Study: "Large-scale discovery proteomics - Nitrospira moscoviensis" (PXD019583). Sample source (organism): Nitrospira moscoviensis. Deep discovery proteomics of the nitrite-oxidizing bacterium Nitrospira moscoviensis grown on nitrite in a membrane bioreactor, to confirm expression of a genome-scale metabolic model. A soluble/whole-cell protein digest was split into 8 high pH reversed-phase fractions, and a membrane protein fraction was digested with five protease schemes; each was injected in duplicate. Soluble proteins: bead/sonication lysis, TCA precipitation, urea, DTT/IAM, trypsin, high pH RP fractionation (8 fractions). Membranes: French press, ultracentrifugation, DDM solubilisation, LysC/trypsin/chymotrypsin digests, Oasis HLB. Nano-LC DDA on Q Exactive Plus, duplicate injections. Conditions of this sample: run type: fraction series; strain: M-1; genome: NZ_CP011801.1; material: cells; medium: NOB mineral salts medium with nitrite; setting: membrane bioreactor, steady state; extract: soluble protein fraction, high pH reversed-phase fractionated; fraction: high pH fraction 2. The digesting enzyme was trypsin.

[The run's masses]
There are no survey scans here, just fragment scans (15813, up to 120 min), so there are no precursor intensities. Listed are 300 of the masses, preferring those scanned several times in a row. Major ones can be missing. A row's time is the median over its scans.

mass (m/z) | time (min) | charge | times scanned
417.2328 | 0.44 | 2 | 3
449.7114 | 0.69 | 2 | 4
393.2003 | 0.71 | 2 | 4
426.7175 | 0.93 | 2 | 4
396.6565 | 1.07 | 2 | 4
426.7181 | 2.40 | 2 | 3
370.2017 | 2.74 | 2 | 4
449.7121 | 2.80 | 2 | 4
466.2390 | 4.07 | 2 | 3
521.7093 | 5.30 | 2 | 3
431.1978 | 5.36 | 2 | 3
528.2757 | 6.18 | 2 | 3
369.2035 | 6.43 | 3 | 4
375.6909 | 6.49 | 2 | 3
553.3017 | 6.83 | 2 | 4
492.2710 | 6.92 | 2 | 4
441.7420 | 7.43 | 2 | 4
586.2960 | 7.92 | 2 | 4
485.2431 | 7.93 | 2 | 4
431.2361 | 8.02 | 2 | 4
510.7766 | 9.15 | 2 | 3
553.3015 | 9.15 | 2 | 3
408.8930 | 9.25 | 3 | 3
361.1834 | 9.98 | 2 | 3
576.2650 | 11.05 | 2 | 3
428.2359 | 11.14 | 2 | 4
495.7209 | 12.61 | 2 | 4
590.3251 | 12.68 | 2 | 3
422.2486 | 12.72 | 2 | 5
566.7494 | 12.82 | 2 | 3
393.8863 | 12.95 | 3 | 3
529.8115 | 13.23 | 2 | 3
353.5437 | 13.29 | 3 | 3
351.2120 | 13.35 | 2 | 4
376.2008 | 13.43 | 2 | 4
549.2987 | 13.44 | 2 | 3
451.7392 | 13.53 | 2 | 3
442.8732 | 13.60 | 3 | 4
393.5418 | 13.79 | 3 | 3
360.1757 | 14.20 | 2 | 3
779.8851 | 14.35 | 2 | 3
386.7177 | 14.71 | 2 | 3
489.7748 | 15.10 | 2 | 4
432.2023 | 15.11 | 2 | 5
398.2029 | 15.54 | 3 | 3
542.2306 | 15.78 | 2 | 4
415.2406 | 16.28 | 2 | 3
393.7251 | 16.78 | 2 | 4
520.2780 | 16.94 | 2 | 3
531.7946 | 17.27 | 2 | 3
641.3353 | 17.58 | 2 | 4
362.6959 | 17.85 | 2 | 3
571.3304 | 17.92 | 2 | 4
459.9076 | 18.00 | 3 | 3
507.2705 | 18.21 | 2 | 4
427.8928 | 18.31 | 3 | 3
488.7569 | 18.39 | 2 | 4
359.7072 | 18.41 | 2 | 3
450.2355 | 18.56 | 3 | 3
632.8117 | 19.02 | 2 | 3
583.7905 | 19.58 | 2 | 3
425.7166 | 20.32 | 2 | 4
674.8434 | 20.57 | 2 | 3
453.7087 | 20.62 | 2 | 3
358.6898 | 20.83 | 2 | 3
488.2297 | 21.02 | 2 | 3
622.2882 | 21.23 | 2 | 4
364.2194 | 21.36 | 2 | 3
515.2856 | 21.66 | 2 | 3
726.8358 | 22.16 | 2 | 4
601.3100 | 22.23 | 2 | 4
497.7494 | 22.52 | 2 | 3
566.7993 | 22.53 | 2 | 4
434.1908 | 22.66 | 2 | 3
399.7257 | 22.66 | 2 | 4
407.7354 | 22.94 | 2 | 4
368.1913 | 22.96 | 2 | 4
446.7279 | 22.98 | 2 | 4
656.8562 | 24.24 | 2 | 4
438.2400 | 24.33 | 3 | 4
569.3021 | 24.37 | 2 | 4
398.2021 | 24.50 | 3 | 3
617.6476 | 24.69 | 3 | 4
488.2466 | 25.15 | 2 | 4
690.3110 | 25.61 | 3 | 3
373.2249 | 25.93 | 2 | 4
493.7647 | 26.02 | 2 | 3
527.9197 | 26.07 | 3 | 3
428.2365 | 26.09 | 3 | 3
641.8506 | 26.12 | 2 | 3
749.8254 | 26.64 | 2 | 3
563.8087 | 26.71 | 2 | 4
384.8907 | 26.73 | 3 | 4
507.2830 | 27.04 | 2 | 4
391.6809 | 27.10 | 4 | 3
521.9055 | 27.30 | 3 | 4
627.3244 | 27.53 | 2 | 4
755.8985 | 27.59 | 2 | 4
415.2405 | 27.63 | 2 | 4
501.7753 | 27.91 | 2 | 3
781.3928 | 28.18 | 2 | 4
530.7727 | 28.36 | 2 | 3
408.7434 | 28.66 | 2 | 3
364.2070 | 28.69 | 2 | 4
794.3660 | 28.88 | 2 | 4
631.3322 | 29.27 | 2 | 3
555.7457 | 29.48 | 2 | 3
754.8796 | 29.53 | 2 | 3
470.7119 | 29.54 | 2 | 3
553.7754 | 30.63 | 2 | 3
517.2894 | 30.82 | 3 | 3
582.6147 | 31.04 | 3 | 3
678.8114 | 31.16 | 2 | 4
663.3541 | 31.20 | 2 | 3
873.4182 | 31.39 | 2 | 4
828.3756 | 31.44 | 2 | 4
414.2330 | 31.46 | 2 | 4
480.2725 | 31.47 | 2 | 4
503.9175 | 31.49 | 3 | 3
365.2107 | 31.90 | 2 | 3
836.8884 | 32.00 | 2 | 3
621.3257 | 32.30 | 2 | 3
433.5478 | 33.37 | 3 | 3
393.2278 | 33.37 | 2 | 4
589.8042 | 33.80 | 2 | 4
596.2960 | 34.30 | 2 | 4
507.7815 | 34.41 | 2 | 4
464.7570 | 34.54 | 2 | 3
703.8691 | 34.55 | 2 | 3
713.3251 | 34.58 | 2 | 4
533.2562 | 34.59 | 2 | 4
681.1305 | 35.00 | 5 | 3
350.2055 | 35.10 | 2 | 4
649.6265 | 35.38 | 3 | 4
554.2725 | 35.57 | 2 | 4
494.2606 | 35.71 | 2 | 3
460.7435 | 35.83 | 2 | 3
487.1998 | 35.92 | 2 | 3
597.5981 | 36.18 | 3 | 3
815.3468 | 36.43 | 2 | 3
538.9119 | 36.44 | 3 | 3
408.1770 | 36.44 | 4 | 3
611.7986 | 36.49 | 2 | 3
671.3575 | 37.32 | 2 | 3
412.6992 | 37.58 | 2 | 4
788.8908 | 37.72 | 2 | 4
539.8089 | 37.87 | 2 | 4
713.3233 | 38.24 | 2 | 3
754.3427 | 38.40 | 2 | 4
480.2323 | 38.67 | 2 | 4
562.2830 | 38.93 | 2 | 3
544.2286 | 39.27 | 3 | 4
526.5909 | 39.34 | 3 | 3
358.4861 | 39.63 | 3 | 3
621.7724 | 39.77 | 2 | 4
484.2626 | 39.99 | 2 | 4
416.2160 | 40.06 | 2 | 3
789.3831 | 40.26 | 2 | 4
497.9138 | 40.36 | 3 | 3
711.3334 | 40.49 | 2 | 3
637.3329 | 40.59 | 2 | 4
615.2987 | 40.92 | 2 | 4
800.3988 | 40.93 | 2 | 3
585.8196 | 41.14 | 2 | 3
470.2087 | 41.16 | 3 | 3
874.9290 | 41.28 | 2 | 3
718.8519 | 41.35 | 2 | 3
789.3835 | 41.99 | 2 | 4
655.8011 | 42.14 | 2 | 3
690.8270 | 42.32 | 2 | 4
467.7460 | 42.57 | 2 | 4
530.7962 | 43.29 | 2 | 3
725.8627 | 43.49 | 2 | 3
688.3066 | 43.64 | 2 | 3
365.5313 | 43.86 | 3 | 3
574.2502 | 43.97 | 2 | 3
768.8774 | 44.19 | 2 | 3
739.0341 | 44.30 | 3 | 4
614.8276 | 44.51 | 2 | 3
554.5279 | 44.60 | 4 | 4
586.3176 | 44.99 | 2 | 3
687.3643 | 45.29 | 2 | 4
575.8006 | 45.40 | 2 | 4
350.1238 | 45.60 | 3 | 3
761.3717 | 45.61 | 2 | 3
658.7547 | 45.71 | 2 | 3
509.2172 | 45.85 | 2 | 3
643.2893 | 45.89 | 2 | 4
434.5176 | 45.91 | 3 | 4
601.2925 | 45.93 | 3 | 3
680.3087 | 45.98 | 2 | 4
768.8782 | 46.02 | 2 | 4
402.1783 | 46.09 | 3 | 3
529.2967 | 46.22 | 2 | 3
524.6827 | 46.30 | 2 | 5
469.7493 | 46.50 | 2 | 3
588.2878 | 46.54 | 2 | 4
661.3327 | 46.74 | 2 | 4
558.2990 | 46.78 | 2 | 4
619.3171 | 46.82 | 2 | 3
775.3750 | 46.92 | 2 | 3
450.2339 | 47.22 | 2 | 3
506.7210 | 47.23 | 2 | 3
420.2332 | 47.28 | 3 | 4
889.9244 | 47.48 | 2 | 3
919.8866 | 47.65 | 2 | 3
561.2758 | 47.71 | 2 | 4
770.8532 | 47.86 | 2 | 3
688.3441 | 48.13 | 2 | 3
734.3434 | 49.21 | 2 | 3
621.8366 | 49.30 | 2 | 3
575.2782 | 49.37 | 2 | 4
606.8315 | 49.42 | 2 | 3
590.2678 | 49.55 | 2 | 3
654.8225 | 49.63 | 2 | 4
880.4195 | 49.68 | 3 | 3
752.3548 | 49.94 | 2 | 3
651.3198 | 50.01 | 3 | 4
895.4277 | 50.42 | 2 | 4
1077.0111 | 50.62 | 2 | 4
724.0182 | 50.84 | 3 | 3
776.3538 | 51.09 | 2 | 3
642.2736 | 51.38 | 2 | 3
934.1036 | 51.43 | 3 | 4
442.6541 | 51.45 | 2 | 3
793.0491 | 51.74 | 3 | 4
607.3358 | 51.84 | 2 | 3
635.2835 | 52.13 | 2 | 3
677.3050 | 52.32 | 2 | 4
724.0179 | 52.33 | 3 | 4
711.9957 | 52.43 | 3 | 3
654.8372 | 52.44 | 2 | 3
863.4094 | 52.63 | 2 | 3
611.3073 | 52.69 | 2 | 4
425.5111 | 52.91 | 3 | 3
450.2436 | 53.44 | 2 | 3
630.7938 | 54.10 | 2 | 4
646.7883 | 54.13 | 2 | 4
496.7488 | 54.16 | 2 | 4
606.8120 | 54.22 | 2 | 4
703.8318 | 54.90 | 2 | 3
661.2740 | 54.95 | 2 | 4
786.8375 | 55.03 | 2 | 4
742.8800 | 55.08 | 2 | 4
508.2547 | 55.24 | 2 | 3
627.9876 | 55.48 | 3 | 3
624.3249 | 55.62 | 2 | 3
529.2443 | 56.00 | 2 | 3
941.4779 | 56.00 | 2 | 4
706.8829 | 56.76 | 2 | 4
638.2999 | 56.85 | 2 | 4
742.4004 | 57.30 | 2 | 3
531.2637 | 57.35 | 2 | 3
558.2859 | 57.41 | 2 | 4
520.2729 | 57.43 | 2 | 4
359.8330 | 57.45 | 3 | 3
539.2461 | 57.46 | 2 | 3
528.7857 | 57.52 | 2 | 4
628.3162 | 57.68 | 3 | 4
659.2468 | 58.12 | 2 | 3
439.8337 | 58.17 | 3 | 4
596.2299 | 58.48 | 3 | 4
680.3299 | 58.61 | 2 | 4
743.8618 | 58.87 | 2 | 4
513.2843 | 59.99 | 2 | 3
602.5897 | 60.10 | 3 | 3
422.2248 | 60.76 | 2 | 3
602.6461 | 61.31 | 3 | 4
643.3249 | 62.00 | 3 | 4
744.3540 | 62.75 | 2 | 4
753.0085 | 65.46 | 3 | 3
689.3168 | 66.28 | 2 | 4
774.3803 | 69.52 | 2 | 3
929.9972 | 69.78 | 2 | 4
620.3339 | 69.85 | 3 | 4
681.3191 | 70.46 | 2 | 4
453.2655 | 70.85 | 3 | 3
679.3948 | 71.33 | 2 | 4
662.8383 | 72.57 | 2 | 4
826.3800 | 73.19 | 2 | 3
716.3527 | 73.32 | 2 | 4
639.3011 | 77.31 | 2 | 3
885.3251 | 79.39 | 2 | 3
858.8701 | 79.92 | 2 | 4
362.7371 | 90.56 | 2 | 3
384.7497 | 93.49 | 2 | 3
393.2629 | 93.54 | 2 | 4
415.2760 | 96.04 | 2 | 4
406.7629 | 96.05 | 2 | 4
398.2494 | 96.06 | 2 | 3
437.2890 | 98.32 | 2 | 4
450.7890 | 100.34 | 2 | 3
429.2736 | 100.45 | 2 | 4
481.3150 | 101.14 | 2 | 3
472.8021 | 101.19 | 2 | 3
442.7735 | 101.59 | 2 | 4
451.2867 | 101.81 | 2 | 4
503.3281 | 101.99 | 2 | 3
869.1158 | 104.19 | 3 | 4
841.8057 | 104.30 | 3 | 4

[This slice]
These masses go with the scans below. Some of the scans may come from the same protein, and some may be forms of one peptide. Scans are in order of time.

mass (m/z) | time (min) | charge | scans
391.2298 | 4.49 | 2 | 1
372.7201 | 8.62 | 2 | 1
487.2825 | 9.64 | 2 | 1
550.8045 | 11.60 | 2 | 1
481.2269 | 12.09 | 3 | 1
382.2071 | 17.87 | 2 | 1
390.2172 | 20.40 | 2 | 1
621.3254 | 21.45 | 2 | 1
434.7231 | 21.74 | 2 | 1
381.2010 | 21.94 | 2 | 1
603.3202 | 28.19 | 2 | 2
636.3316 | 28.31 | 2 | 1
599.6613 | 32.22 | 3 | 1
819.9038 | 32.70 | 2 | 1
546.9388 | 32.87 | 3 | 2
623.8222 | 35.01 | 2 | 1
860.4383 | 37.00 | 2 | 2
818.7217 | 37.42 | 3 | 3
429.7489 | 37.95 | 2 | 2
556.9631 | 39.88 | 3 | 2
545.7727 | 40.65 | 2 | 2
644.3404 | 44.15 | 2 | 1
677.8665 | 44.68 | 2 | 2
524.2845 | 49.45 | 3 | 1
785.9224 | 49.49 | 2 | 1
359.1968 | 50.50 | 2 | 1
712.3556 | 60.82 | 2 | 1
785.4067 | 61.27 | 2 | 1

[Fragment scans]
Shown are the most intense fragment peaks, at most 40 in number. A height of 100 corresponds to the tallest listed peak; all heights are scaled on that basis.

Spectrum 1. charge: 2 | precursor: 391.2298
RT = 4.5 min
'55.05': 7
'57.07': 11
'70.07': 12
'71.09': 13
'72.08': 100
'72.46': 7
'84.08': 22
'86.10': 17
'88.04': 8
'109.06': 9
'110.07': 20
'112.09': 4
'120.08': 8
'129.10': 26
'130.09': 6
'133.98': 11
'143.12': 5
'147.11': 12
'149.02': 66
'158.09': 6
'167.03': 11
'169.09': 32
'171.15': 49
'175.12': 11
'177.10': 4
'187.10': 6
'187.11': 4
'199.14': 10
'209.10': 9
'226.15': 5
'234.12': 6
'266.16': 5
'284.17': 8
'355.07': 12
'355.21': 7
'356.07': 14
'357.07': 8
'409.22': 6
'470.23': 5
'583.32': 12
Identified fragments: 147.11 is y1 | 284.17 is y2 | 355.21 is y3 | 470.23 is y4 | 583.32 is y5 | 199.14 is b2 | 129.10 is y1-H2O | 130.09 is y1-NH3 | 266.16 is y2-H2O | 171.15 is a2 | 209.10 is int. AH | 72.08 is imm. V | 84.08 is imm. K-NH3 | 86.10 is imm. L/I | 88.04 is imm. D | 110.07 is imm. H
Proposed peptide: VVIDAHK 99%
From: 3-isopropylmalate dehydrogenase (leuB, A0A0K2G8M7)

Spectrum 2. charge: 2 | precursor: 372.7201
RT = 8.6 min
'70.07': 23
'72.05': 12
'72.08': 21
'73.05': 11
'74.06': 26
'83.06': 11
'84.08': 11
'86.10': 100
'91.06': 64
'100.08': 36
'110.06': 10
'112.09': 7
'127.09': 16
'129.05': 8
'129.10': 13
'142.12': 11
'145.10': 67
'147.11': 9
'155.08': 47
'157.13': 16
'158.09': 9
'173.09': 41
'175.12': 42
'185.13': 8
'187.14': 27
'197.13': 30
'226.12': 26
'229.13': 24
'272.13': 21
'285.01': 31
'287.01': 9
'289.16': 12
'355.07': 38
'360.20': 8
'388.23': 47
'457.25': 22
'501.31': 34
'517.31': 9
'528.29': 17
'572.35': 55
Identified fragments: 175.12 is y1 | 289.16 is y2 | 388.23 is y3 | 501.31 is y4 | 572.35 is y5 | 173.09 is b2 | 158.09 is y1-NH3 | 272.13 is y2-NH3 | 155.08 is b2-H2O | 226.12 is b3-H2O | 145.10 is a2 | 157.13 is int. AL-CO | 185.13 is int. AL | 72.08 is imm. V | 74.06 is imm. T | 86.10 is imm. L/I | 112.09 is imm. R-NH3
Proposed peptide: ATALVNR 99%
From: Putative Universal stress protein (NITMOv2_3861, A0A0K2GH07)

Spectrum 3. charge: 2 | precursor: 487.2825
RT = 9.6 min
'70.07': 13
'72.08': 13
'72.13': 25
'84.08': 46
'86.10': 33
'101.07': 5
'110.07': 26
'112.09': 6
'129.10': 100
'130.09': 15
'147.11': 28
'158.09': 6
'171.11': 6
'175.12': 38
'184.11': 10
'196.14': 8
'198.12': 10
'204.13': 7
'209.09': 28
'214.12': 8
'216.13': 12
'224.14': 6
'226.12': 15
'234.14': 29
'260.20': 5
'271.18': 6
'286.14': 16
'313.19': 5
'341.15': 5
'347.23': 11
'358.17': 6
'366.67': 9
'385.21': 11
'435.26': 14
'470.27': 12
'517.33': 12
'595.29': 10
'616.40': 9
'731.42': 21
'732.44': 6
Identified fragments: 147.11 is y1 | 234.14 is y2 | 347.23 is y3 | 517.33 is y5 | 616.40 is y6 | 731.42 is y7 | 358.17 is b3 | 129.10 is y1-H2O | 130.09 is y1-NH3 | 216.13 is y2-H2O | 226.12 is b2-NH3 | 341.15 is b3-NH3 | 286.14 is int. DVA | 385.21 is int. DVAV | 72.08 is imm. V | 84.08 is imm. K-NH3 | 86.10 is imm. L/I
Proposed peptide: NKDVAVLSK 90%
From: Uncharacterized protein (NITMOv2_3360, A0A0K2GGK3)

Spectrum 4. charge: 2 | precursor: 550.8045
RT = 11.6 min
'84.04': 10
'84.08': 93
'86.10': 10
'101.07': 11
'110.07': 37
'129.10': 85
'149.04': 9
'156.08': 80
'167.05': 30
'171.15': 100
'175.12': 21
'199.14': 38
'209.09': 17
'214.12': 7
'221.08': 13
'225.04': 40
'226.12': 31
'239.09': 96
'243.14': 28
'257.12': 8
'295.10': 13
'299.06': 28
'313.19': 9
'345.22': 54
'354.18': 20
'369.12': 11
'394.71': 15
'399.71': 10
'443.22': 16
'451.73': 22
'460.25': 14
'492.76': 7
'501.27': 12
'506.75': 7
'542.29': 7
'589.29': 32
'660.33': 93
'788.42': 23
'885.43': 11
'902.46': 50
Identified fragments: 175.12 is y1 | 345.22 is y3 | 460.25 is y4 | 589.29 is y5 | 660.33 is y6 | 788.42 is y7 | 394.71 is y7 2+ | 902.46 is y8 | 451.73 is y8 2+ | 501.27 is y9 2+ | 199.14 is b2 | 313.19 is b3 | 443.22 is y4-NH3 | 885.43 is y8-NH3 | 492.76 is y9-NH3 2+ | 171.15 is a2 | 542.29 is p-NH3 2+ | 214.12 is int. VN | 243.14 is int. NK | 84.04 is imm. E-H2O | 84.08 is imm. K-NH3 | 86.10 is imm. L/I
Proposed peptide: VVNKAEDLGR 99%
From: Biotin carboxylase (accC, A0A0K2GCB2)

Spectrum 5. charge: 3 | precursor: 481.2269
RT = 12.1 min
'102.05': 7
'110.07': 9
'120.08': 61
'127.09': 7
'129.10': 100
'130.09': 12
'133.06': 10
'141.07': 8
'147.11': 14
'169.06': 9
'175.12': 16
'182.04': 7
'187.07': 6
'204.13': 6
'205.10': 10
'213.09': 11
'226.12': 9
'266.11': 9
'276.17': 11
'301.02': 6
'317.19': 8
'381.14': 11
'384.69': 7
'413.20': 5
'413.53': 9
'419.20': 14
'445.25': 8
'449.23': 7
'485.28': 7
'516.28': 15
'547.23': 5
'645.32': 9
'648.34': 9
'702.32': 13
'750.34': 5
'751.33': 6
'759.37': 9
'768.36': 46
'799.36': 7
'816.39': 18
Identified fragments: 147.11 is y1 | 204.13 is y2 | 768.36 is y7 | 384.69 is y7 2+ | 419.20 is y11 3+ | 187.07 is b2 | 129.10 is y1-H2O | 130.09 is y1-NH3 | 751.33 is y7-NH3 | 169.06 is b2-H2O | 266.11 is b3-H2O | 381.14 is b4-H2O | 102.05 is a1 | 110.07 is imm. H | 120.08 is imm. F
Proposed peptide: EGPDFKPSENHGK 90%
From: AmmeMemoRadiSam system protein B (NITMOv2_3296, A0A0K2GFQ7)

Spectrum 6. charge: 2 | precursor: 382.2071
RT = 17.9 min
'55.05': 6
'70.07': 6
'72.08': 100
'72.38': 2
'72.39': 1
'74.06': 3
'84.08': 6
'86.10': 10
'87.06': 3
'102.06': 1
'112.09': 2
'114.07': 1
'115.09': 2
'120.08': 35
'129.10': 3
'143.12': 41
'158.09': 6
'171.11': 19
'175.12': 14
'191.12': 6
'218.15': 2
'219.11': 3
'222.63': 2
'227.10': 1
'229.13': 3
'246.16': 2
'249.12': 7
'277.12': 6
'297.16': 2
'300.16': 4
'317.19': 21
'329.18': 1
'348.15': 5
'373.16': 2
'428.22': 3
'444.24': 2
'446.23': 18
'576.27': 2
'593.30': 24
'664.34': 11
Identified fragments: 175.12 is y1 | 246.16 is y2 | 317.19 is y3 | 446.23 is y4 | 593.30 is y5 | 297.16 is y5 2+ | 664.34 is y6 | 171.11 is b2 | 158.09 is y1-NH3 | 229.13 is y2-NH3 | 300.16 is y3-NH3 | 428.22 is y4-H2O | 576.27 is y5-NH3 | 143.12 is a2 | 191.12 is int. AF-CO | 219.11 is int. AF | 249.12 is int. FE-CO | 277.12 is int. FE | 348.15 is int. AFE | 72.08 is imm. V | 102.06 is imm. E | 112.09 is imm. R-NH3 | 120.08 is imm. F
Proposed peptide: VAFEAAR 99%
From: 3-isopropylmalate dehydrogenase (leuB, A0A0K2G8M7)

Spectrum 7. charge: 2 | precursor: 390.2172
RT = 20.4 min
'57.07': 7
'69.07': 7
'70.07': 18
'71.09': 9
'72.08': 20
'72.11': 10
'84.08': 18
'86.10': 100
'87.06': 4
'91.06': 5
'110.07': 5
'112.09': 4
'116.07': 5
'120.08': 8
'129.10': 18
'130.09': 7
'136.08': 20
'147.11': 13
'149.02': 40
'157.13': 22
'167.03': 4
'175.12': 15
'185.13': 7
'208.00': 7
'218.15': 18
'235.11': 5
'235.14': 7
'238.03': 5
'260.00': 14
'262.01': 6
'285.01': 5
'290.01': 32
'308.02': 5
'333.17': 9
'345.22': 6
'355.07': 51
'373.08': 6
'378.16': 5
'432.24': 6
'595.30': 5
Identified fragments: 147.11 is y1 | 218.15 is y2 | 333.17 is y3 | 432.24 is y4 | 595.30 is y5 | 185.13 is b2 | 129.10 is y1-H2O | 130.09 is y1-NH3 | 157.13 is a2 | 235.11 is int. AY | 378.16 is int. YVD | 72.08 is imm. V | 84.08 is imm. K-NH3 | 86.10 is imm. L/I | 136.08 is imm. Y
Proposed peptide: LAYVDAK 99%
From: asparagine synthase (glutamine-hydrolyzing) (NITMOv2_3397, A0A0K2GG08)

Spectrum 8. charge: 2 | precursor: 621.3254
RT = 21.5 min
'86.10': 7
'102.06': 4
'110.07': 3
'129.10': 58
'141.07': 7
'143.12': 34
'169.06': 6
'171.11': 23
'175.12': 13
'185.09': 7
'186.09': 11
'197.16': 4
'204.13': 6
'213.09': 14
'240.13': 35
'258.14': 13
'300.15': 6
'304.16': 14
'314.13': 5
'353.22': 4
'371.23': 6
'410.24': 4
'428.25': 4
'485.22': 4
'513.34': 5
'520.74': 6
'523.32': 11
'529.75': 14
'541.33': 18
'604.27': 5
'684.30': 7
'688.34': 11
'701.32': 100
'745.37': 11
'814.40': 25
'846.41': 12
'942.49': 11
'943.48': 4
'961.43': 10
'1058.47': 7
Identified fragments: 175.12 is y1 | 304.16 is y2 | 604.27 is y5 | 701.32 is y6 | 814.40 is y7 | 942.49 is y8 | 171.11 is b2 | 300.15 is b3 | 428.25 is b4 | 541.33 is b5 | 684.30 is y6-NH3 | 410.24 is b4-H2O | 523.32 is b5-H2O | 143.12 is a2 | 513.34 is a5 | 240.13 is int. EK-H2O | 258.14 is int. EK | 353.22 is int. IEK-H2O | 371.23 is int. IEK | 86.10 is imm. L/I | 102.06 is imm. E
Proposed peptide: GIEKLPNGEER 99%
From: 3-isopropylmalate dehydrogenase (leuB, A0A0K2G8M7)

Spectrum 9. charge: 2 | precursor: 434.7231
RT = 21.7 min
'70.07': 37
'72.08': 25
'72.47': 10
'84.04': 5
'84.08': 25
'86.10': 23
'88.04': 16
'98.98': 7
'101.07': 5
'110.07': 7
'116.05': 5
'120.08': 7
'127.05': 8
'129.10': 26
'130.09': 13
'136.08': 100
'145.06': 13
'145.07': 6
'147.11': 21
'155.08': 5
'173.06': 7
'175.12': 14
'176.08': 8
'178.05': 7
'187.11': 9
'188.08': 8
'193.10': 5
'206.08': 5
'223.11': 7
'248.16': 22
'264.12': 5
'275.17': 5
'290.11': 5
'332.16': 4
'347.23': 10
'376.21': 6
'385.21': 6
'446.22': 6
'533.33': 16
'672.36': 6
Identified fragments: 147.11 is y1 | 248.16 is y2 | 347.23 is y3 | 533.33 is y5 | 173.06 is b2 | 129.10 is y1-H2O | 130.09 is y1-NH3 | 88.04 is a1 | 145.06 is a2 | 187.11 is int. SV | 72.08 is imm. V | 84.08 is imm. K-NH3 | 136.08 is imm. Y
Proposed peptide: DGYSVVTK 99%
From: Putative Universal stress protein (NITMOv2_3861, A0A0K2GH07)

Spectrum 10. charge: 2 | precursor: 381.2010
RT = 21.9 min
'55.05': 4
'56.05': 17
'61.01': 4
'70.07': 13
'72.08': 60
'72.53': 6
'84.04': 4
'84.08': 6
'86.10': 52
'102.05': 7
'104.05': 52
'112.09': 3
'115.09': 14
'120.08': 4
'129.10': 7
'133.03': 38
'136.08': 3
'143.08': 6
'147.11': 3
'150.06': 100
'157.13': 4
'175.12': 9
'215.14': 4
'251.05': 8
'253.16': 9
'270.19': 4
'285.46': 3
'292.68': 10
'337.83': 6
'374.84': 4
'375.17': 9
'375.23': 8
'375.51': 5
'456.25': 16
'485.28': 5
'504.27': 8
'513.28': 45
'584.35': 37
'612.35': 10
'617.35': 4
Identified fragments: 150.06 is y1 | 270.19 is b2 | 456.25 is b4 | 513.28 is b5 | 612.35 is b6 | 253.16 is b2-NH3 | 485.28 is a5 | 584.35 is a6 | 72.08 is imm. V | 86.10 is imm. L/I | 104.05 is imm. M | 112.09 is imm. R-NH3
Proposed peptide: LRADGVM 95%
From: Uncharacterized protein (NITMOv2_3627, A0A0K2GGQ6)

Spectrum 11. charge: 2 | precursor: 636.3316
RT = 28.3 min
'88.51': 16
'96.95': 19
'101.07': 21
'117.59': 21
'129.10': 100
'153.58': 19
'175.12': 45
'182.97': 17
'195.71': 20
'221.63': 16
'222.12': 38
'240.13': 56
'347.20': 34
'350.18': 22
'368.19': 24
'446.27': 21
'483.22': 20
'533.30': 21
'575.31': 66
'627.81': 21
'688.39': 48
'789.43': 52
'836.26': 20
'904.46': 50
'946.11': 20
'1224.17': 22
Identified fragments: 175.12 is y1 | 347.20 is y3 | 446.27 is y4 | 575.31 is y5 | 688.39 is y6 | 789.43 is y7 | 904.46 is y8 | 240.13 is b2 | 368.19 is b3 | 483.22 is b4 | 222.12 is b2-H2O | 350.18 is b3-H2O | 627.81 is p-NH3 2+ | 101.07 is imm. Q
Proposed peptide: [Gln->pyro-Glu]-QKQDTIEVATR 99%
From: Alternative thymidylate synthase-like protein (NITMOv2_4862, A0A0K2GJU8)

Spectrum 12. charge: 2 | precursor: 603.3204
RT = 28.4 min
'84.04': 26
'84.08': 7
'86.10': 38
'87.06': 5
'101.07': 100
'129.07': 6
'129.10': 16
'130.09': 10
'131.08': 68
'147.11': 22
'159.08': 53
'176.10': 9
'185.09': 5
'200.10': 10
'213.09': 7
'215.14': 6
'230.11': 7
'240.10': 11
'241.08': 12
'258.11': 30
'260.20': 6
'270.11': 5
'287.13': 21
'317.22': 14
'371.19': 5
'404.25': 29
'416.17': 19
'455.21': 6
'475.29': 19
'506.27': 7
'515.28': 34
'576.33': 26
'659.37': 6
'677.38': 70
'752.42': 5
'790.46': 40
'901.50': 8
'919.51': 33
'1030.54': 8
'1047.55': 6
Identified fragments: 147.11 is y1 | 260.20 is y2 | 317.22 is y3 | 404.25 is y4 | 475.29 is y5 | 576.33 is y6 | 677.38 is y7 | 790.46 is y8 | 919.51 is y9 | 159.08 is b2 | 287.13 is b3 | 416.17 is b4 | 129.10 is y1-H2O | 130.09 is y1-NH3 | 659.37 is y7-H2O | 901.50 is y9-H2O | 1030.54 is y10-NH3 | 515.28 is y10-H2O 2+ | 270.11 is b3-NH3 | 131.08 is a2 | 200.10 is int. AQ | 215.14 is int. IT | 230.11 is int. QE-CO | 240.10 is int. QE-H2O | 258.11 is int. QE | 371.19 is int. QEI | 84.04 is imm. E-H2O | 84.08 is imm. K-NH3 | 86.10 is imm. L/I | 101.07 is imm. Q
Proposed peptide: SAQEITTASGLK 99%
From: Peptidyl-prolyl cis-trans isomerase (fbp, A0A0K2G7T4)

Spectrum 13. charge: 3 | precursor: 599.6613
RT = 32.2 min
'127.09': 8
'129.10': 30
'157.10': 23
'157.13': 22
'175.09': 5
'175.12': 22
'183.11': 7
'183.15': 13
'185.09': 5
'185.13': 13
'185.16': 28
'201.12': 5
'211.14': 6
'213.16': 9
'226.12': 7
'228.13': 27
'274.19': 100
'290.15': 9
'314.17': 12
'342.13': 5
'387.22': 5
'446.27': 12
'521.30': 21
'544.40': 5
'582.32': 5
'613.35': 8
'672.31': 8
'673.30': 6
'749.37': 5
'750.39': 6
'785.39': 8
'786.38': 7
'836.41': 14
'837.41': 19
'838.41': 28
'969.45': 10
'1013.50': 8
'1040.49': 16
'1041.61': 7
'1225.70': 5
Identified fragments: 544.40 is y4 | 1041.61 is y9 | 521.30 is y9 2+ | 1225.70 is y11 | 613.35 is y11 2+ | 213.16 is b2 | 129.10 is y1-H2O | 185.16 is a2
Proposed peptide: LVEETPSPAVDDKLRK 90%
From: Biotin carboxylase (accC, A0A0K2GCB2)

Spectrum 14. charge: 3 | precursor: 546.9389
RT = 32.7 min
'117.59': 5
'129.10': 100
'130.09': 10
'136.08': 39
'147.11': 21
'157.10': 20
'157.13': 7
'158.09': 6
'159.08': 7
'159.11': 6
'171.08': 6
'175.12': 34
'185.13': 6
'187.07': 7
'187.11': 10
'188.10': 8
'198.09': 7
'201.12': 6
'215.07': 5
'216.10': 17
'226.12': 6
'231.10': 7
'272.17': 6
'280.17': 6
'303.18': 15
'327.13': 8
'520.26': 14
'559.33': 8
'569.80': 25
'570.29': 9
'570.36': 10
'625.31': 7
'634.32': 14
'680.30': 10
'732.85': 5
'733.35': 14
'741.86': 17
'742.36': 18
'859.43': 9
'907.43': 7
Identified fragments: 175.12 is y1 | 559.33 is y4 | 280.17 is y4 2+ | 520.26 is y8 2+ | 569.80 is y9 2+ | 634.32 is y10 2+ | 741.86 is y12 2+ | 157.10 is b2 | 732.85 is b13 2+ | 158.09 is y1-NH3 | 859.43 is y7-NH3 | 625.31 is y10-H2O 2+ | 733.35 is y12-NH3 2+ | 129.10 is a2 | 188.10 is int. NT-CO | 198.09 is int. NT-H2O | 216.10 is int. NT | 231.10 is int. TE | 136.08 is imm. Y | 742.36 is y12 2+ isotope
Proposed peptide: GVNTEVYTTDEVRR 90%
From: 3-isopropylmalate dehydrogenase (leuB, A0A0K2G8M7)

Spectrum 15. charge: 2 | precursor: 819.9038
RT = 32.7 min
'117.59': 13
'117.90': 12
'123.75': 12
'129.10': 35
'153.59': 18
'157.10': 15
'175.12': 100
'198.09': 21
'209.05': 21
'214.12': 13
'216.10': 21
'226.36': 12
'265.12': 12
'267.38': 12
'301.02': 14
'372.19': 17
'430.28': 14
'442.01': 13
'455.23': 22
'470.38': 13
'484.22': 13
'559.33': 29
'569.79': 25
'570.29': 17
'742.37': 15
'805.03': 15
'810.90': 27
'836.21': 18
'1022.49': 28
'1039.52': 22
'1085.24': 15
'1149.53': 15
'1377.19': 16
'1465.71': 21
Same neutral mass as scan 14, in a different charge state and at about the same time. Recurring here: scan 14's b2, y1, y4 and y9 2+.
Identified fragments: 175.12 is y1 | 559.33 is y4 | 1039.52 is y8 | 569.79 is y9 2+ | 157.10 is b2 | 372.19 is b4 | 1022.49 is y8-NH3 | 129.10 is a2 | 810.90 is p-H2O 2+ | 198.09 is int. NT-H2O | 214.12 is int. VN | 216.10 is int. NT | 265.12 is int. YT
Proposed peptide: GVNTEVYTTDEVRR 90%
From: 3-isopropylmalate dehydrogenase (leuB, A0A0K2G8M7)

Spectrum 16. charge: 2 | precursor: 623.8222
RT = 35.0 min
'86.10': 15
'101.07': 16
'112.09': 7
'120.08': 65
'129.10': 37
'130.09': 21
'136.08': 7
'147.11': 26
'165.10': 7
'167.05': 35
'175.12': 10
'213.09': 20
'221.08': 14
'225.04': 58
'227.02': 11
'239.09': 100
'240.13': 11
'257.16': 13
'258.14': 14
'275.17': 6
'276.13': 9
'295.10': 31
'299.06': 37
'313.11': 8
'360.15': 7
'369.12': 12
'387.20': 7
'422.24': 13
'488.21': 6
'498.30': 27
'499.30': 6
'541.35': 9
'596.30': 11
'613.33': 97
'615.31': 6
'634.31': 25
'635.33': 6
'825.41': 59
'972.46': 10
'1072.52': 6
Identified fragments: 147.11 is y1 | 275.17 is y2 | 422.24 is y3 | 634.31 is y5 | 498.30 is b4 | 613.33 is b5 | 825.41 is b7 | 972.46 is b8 | 129.10 is y1-H2O | 130.09 is y1-NH3 | 257.16 is y2-H2O | 258.14 is y2-NH3 | 1072.52 is y9-H2O | 596.30 is b5-NH3 | 615.31 is p-NH3 2+ | 213.09 is int. DP | 276.13 is int. FQ | 360.15 is int. PDF | 488.21 is int. PDFQ | 86.10 is imm. L/I | 101.07 is imm. Q | 112.09 is imm. R-NH3 | 120.08 is imm. F
Proposed peptide: RILDDPDFQK 99%
From: Biotin carboxylase (accC, A0A0K2GCB2)

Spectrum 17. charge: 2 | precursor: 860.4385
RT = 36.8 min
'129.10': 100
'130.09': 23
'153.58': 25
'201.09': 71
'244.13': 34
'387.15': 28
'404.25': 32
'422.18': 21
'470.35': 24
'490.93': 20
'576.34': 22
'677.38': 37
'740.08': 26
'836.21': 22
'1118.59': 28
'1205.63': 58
Relative to scan 12, the neutral mass is about 514.24 Da heavier. Shared peaks include that scan's y4, y6 and y7.
Identified fragments: 404.25 is y4 | 576.34 is y6 | 677.38 is y7 | 1118.59 is y11 | 1205.63 is y12 | 201.09 is b2 | 387.15 is b4 | 129.10 is y1-H2O | 130.09 is y1-NH3 | 244.13 is a3
Proposed peptide: AEADKSAQEITTASGLK 90%
From: Peptidyl-prolyl cis-trans isomerase (fbp, A0A0K2G7T4)

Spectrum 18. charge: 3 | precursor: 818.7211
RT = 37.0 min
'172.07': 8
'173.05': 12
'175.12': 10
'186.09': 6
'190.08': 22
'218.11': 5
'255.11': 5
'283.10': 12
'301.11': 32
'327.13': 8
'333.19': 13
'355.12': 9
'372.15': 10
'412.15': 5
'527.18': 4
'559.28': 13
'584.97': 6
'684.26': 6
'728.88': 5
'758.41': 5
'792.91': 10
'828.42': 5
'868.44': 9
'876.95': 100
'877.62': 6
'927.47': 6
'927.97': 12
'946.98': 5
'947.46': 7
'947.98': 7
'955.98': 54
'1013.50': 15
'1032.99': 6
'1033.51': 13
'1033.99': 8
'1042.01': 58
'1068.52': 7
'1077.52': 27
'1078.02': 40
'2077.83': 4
Identified fragments: no assignments
Proposed peptide: none found

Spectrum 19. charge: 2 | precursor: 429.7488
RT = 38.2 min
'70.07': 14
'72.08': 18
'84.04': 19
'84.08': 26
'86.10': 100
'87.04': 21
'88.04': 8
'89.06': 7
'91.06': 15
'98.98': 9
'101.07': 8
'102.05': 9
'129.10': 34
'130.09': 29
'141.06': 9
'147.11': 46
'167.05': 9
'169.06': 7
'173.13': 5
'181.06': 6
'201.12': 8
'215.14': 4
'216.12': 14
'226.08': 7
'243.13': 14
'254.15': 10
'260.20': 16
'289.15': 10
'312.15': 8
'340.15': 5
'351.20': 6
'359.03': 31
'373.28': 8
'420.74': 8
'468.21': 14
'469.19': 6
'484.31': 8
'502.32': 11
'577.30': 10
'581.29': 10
Identified fragments: 147.11 is y1 | 260.20 is y2 | 373.28 is y3 | 502.32 is y4 | 129.10 is y1-H2O | 130.09 is y1-NH3 | 484.31 is y4-H2O | 226.08 is b2-H2O | 340.15 is b3-NH3 | 468.21 is b4-H2O | 469.19 is b4-NH3 | 581.29 is b5-H2O | 101.07 is a1 | 420.74 is p-H2O 2+ | 215.14 is int. IE-CO | 243.13 is int. IE | 84.04 is imm. E-H2O | 84.08 is imm. K-NH3 | 86.10 is imm. L/I | 88.04 is imm. D | 102.05 is imm. E
Proposed peptide: QDIELLK 99%
From: Alternative thymidylate synthase-like protein (NITMOv2_4862, A0A0K2GJU8)

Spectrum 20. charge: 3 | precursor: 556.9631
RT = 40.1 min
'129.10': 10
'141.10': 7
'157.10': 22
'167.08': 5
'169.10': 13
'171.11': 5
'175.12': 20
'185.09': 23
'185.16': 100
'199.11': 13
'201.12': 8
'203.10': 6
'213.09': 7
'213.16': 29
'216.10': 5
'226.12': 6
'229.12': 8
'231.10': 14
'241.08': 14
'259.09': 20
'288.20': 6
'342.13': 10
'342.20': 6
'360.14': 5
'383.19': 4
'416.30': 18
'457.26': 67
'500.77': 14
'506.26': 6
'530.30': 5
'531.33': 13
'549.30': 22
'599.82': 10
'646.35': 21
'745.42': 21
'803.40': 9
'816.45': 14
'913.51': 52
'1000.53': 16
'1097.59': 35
Relative to scan 13, the neutral mass is about 128.09 Da lighter. The peaks in common include that scan's b2. Shifted by that mass, divided by the ion's charge: scan 13's y4 to 416.30 (y3 here), y9 to 913.51 (y8 here), y9 2+ to 457.26 (y8 2+ here), y11 to 1097.59 (y10 here), y11 2+ to 549.30 (y10 2+ here).
Identified fragments: 175.12 is y1 | 288.20 is y2 | 416.30 is y3 | 531.33 is y4 | 646.35 is y5 | 745.42 is y6 | 816.45 is y7 | 913.51 is y8 | 457.26 is y8 2+ | 1000.53 is y9 | 500.77 is y9 2+ | 1097.59 is y10 | 549.30 is y10 2+ | 599.82 is y11 2+ | 213.16 is b2 | 342.20 is b3 | 185.16 is a2 | 141.10 is int. PA-CO | 157.10 is int. PS-CO | 167.08 is int. PS-H2O | 169.10 is int. PA | 171.11 is int. AV | 185.09 is int. PS | 199.11 is int. TP | 201.12 is int. VE-CO | 203.10 is int. ET-CO | 213.09 is int. ET-H2O | 229.12 is int. VE | 231.10 is int. ET | 241.08 is int. EE-H2O | 259.09 is int. EE | 342.13 is int. EET-H2O | 360.14 is int. EET | 383.19 is int. TPSP
Proposed peptide: LVEETPSPAVDDKLR 99%
From: Biotin carboxylase (accC, A0A0K2GCB2)

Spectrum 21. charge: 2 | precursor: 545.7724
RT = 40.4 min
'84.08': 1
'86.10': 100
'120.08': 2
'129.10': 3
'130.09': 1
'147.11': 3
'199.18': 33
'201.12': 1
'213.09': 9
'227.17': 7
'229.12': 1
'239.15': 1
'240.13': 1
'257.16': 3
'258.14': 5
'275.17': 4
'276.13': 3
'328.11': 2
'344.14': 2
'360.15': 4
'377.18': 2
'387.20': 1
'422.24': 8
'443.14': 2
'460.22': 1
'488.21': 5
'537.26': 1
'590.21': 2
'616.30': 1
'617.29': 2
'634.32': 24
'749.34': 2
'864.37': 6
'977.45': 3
Against scan 16, this peptide measures about 156.10 Da lighter. Recurring here: that scan's y1, y2, y3 and y5.
Identified fragments: 147.11 is y1 | 275.17 is y2 | 422.24 is y3 | 537.26 is y4 | 634.32 is y5 | 749.34 is y6 | 864.37 is y7 | 977.45 is y8 | 227.17 is b2 | 129.10 is y1-H2O | 130.09 is y1-NH3 | 257.16 is y2-H2O | 258.14 is y2-NH3 | 616.30 is y5-H2O | 617.29 is y5-NH3 | 199.18 is a2 | 201.12 is int. LD-CO | 213.09 is int. DP | 229.12 is int. LD | 276.13 is int. FQ | 328.11 is int. DDP | 344.14 is int. LDD | 360.15 is int. PDF | 443.14 is int. DDPD | 488.21 is int. PDFQ | 84.08 is imm. K-NH3 | 86.10 is imm. L/I | 120.08 is imm. F
Proposed peptide: ILDDPDFQK 99%
From: Biotin carboxylase (accC, A0A0K2GCB2)

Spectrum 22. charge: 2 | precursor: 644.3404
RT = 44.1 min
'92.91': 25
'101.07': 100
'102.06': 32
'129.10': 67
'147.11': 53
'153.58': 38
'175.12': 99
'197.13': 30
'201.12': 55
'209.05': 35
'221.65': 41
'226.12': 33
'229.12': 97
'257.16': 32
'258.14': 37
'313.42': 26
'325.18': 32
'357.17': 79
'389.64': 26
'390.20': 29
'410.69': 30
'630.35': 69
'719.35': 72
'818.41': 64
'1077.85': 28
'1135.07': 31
Identified fragments: 147.11 is y1 | 390.20 is y3 | 719.35 is y6 | 818.41 is y7 | 229.12 is b2 | 357.17 is b3 | 129.10 is y1-H2O | 257.16 is y2-H2O | 258.14 is y2-NH3 | 201.12 is a2 | 101.07 is imm. Q | 102.06 is imm. E
Proposed peptide: VEQLVTDLDQK 99%
From: AmmeMemoRadiSam system protein B (NITMOv2_3296, A0A0K2GFQ7)

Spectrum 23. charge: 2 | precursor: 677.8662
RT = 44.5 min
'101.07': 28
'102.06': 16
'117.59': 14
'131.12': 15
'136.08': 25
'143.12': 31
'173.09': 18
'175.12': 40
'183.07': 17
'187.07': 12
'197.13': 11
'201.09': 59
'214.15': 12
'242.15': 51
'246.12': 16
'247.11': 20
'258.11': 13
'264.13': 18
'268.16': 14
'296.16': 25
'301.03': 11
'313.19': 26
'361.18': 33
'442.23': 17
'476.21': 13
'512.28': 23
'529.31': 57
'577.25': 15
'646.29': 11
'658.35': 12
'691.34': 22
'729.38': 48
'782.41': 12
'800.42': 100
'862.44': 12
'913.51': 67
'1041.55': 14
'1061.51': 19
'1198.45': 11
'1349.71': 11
Identified fragments: 175.12 is y1 | 529.31 is y5 | 658.35 is y6 | 729.38 is y7 | 800.42 is y8 | 913.51 is y9 | 201.09 is b2 | 442.23 is b4 | 512.28 is y5-NH3 | 782.41 is y8-H2O | 183.07 is b2-H2O | 296.16 is b3-H2O | 102.06 is a1 | 173.09 is a2 | 197.13 is int. PV | 214.15 is int. LQ-CO | 242.15 is int. LQ | 313.19 is int. ALQ | 101.07 is imm. Q
Proposed peptide: EALQIAAEPVGTR 99%
From: histidine kinase (NITMOv2_3002, A0A0K2GFP7)

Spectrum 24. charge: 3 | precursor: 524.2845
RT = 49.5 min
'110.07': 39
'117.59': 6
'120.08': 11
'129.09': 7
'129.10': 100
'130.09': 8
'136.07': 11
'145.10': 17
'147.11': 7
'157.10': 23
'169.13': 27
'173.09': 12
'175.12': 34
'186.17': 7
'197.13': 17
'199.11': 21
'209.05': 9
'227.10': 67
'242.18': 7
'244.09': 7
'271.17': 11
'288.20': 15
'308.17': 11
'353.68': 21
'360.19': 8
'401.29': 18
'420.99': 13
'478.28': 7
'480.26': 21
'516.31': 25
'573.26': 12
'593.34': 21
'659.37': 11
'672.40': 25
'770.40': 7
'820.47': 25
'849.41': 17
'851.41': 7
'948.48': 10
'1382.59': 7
Identified fragments: 175.12 is y1 | 288.20 is y2 | 401.29 is y3 | 516.31 is y4 | 672.40 is y6 | 157.10 is b2 | 770.40 is b7 | 271.17 is y2-NH3 | 129.10 is a2 | 242.18 is a3
Proposed peptide: GVLKEDQEGVDILR 99%
From: Uncharacterized protein (NITMOv2_3627, A0A0K2GGQ6)

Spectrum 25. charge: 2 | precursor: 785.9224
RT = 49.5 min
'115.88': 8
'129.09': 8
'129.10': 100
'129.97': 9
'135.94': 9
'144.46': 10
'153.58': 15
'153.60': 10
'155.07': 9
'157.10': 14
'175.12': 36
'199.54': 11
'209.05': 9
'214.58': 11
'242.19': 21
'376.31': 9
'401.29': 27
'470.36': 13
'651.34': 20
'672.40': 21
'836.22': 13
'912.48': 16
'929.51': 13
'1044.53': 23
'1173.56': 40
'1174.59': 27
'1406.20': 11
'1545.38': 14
The same neutral mass as scan 24, in a different charge state and at about the same time. The peaks in common include that scan's b2, y1, y3 and y6.
Identified fragments: 175.12 is y1 | 401.29 is y3 | 672.40 is y6 | 929.51 is y8 | 1044.53 is y9 | 1173.56 is y10 | 651.34 is y11 2+ | 157.10 is b2 | 912.48 is y8-NH3 | 129.10 is a2 | 242.19 is a3
Proposed peptide: GVLKEDQEGVDILR 99%
From: Uncharacterized protein (NITMOv2_3627, A0A0K2GGQ6)

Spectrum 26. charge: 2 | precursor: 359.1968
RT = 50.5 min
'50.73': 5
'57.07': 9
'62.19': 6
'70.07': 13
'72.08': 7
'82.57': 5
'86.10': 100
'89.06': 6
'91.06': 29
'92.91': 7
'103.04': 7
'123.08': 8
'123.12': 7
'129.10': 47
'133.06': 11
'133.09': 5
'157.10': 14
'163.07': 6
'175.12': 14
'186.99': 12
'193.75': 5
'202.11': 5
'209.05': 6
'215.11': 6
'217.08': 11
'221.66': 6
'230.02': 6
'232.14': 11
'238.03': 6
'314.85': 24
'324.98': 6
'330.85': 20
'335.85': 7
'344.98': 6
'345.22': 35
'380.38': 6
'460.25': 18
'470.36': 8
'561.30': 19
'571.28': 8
Identified fragments: no assignments
Proposed peptide: no peptide assigned

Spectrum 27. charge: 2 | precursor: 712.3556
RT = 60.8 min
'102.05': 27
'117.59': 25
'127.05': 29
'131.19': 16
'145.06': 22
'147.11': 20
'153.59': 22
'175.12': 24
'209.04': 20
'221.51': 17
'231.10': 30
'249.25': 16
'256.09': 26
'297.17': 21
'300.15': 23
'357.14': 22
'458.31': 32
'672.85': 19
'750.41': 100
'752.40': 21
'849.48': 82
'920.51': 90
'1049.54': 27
Identified fragments: 175.12 is y1 | 458.31 is y4 | 750.41 is y6 | 849.48 is y7 | 920.51 is y8 | 145.06 is b2 | 127.05 is b2-H2O | 256.09 is b3-H2O | 357.14 is b4-H2O | 231.10 is int. ET | 300.15 is int. EAV | 102.05 is imm. E
Proposed peptide: GSETEAVYEGILR 99%
From: Alternative thymidylate synthase-like protein (NITMOv2_4862, A0A0K2GJU8)

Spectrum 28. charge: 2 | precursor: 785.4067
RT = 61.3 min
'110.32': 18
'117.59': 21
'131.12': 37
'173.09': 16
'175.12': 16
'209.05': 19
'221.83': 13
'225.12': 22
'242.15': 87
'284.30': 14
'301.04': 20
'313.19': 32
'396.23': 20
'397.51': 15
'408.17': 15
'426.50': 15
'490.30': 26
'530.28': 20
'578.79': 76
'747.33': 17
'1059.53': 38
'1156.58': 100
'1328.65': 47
Identified fragments: 175.12 is y1 | 490.30 is y4 | 1059.53 is y9 | 1156.58 is y10 | 578.79 is y10 2+ | 1328.65 is y12 | 242.15 is b2 | 313.19 is b3 | 225.12 is b2-NH3 | 173.09 is int. AT
Proposed peptide: IQATPPDIEDTLTR 90%
From: Alternative thymidylate synthase-like protein (NITMOv2_4862, A0A0K2GJU8)

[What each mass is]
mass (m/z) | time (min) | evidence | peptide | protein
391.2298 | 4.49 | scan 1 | VVIDAHK | leuB
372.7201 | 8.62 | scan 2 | ATALVNR | Putative Universal stress protein (A0A0K2GH07)
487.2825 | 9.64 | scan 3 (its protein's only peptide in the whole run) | NKDVAVLSK | Uncharacterized protein (A0A0K2GGK3) (rests on one peptide)
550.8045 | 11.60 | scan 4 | VVNKAEDLGR | accC
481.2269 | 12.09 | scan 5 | EGPDFKPSENHGK | AmmeMemoRadiSam system protein B (A0A0K2GFQ7)
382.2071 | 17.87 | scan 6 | VAFEAAR | leuB
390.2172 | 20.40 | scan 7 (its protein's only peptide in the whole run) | LAYVDAK | asparagine synthase (glutamine-hydrolyzing) (A0A0K2GG08) (rests on one peptide)
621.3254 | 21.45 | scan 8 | GIEKLPNGEER | leuB
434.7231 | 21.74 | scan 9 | DGYSVVTK | Putative Universal stress protein (A0A0K2GH07)
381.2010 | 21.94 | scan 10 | LRADGVM | Uncharacterized protein (A0A0K2GGQ6)
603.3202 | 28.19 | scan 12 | SAQEITTASGLK | fbp
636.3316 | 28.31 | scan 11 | [Gln->pyro-Glu]-QKQDTIEVATR | Alternative thymidylate synthase-like protein (A0A0K2GJU8)
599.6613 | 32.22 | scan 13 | LVEETPSPAVDDKLRK | accC
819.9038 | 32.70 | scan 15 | GVNTEVYTTDEVRR | leuB
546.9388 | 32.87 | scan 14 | GVNTEVYTTDEVRR | leuB
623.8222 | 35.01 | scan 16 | RILDDPDFQK | accC
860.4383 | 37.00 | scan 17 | AEADKSAQEITTASGLK | fbp
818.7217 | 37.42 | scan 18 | unassigned | -
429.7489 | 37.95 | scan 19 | QDIELLK | Alternative thymidylate synthase-like protein (A0A0K2GJU8)
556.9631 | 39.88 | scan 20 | LVEETPSPAVDDKLR | accC
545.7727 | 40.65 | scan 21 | ILDDPDFQK | accC
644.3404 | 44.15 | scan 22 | VEQLVTDLDQK | AmmeMemoRadiSam system protein B (A0A0K2GFQ7)
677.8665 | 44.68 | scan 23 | EALQIAAEPVGTR | histidine kinase (A0A0K2GFP7)
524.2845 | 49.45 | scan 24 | GVLKEDQEGVDILR | Uncharacterized protein (A0A0K2GGQ6)
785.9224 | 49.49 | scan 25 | GVLKEDQEGVDILR | Uncharacterized protein (A0A0K2GGQ6)
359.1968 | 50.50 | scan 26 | unassigned | -
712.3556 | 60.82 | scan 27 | GSETEAVYEGILR | Alternative thymidylate synthase-like protein (A0A0K2GJU8)
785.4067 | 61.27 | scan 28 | IQATPPDIEDTLTR | Alternative thymidylate synthase-like protein (A0A0K2GJU8)

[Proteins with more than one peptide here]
- Scans 1, 6, 8, 14 and 15: 4 peptides of 3-isopropylmalate dehydrogenase (leuB, A0A0K2G8M7). These scans cover residues 147-171, 175-181 and 205-211 of its 357 residues.
- Scans 2 and 9: 2 peptides of Putative Universal stress protein (NITMOv2_3861, A0A0K2GH07). These scans cover residues 220-226 and 234-241 of its 299 residues.
- Scans 4, 13, 16, 20 and 21: 5 peptides of Biotin carboxylase (accC, A0A0K2GCB2). These scans cover residues 170-179, 238-253 and 423-432 of its 446 residues.
- Scans 5 and 22: 2 peptides of AmmeMemoRadiSam system protein B (NITMOv2_3296, A0A0K2GFQ7). These scans cover residues 83-93 and 146-158 of its 414 residues.
- Scans 10, 24 and 25: 2 peptides of Uncharacterized protein (NITMOv2_3627, A0A0K2GGQ6). These scans cover residues 91-104 and 326-332 of its 332 residues.
- Scans 11, 19, 27 and 28: 4 peptides of Alternative thymidylate synthase-like protein (NITMOv2_4862, A0A0K2GJU8). These scans cover residues 115-127, 325-335, 410-416 and 482-495 of its 495 residues.
- Scans 12 and 17: 2 peptides of Peptidyl-prolyl cis-trans isomerase (fbp, A0A0K2G7T4). These scans cover residues 27-43 of its 146 residues.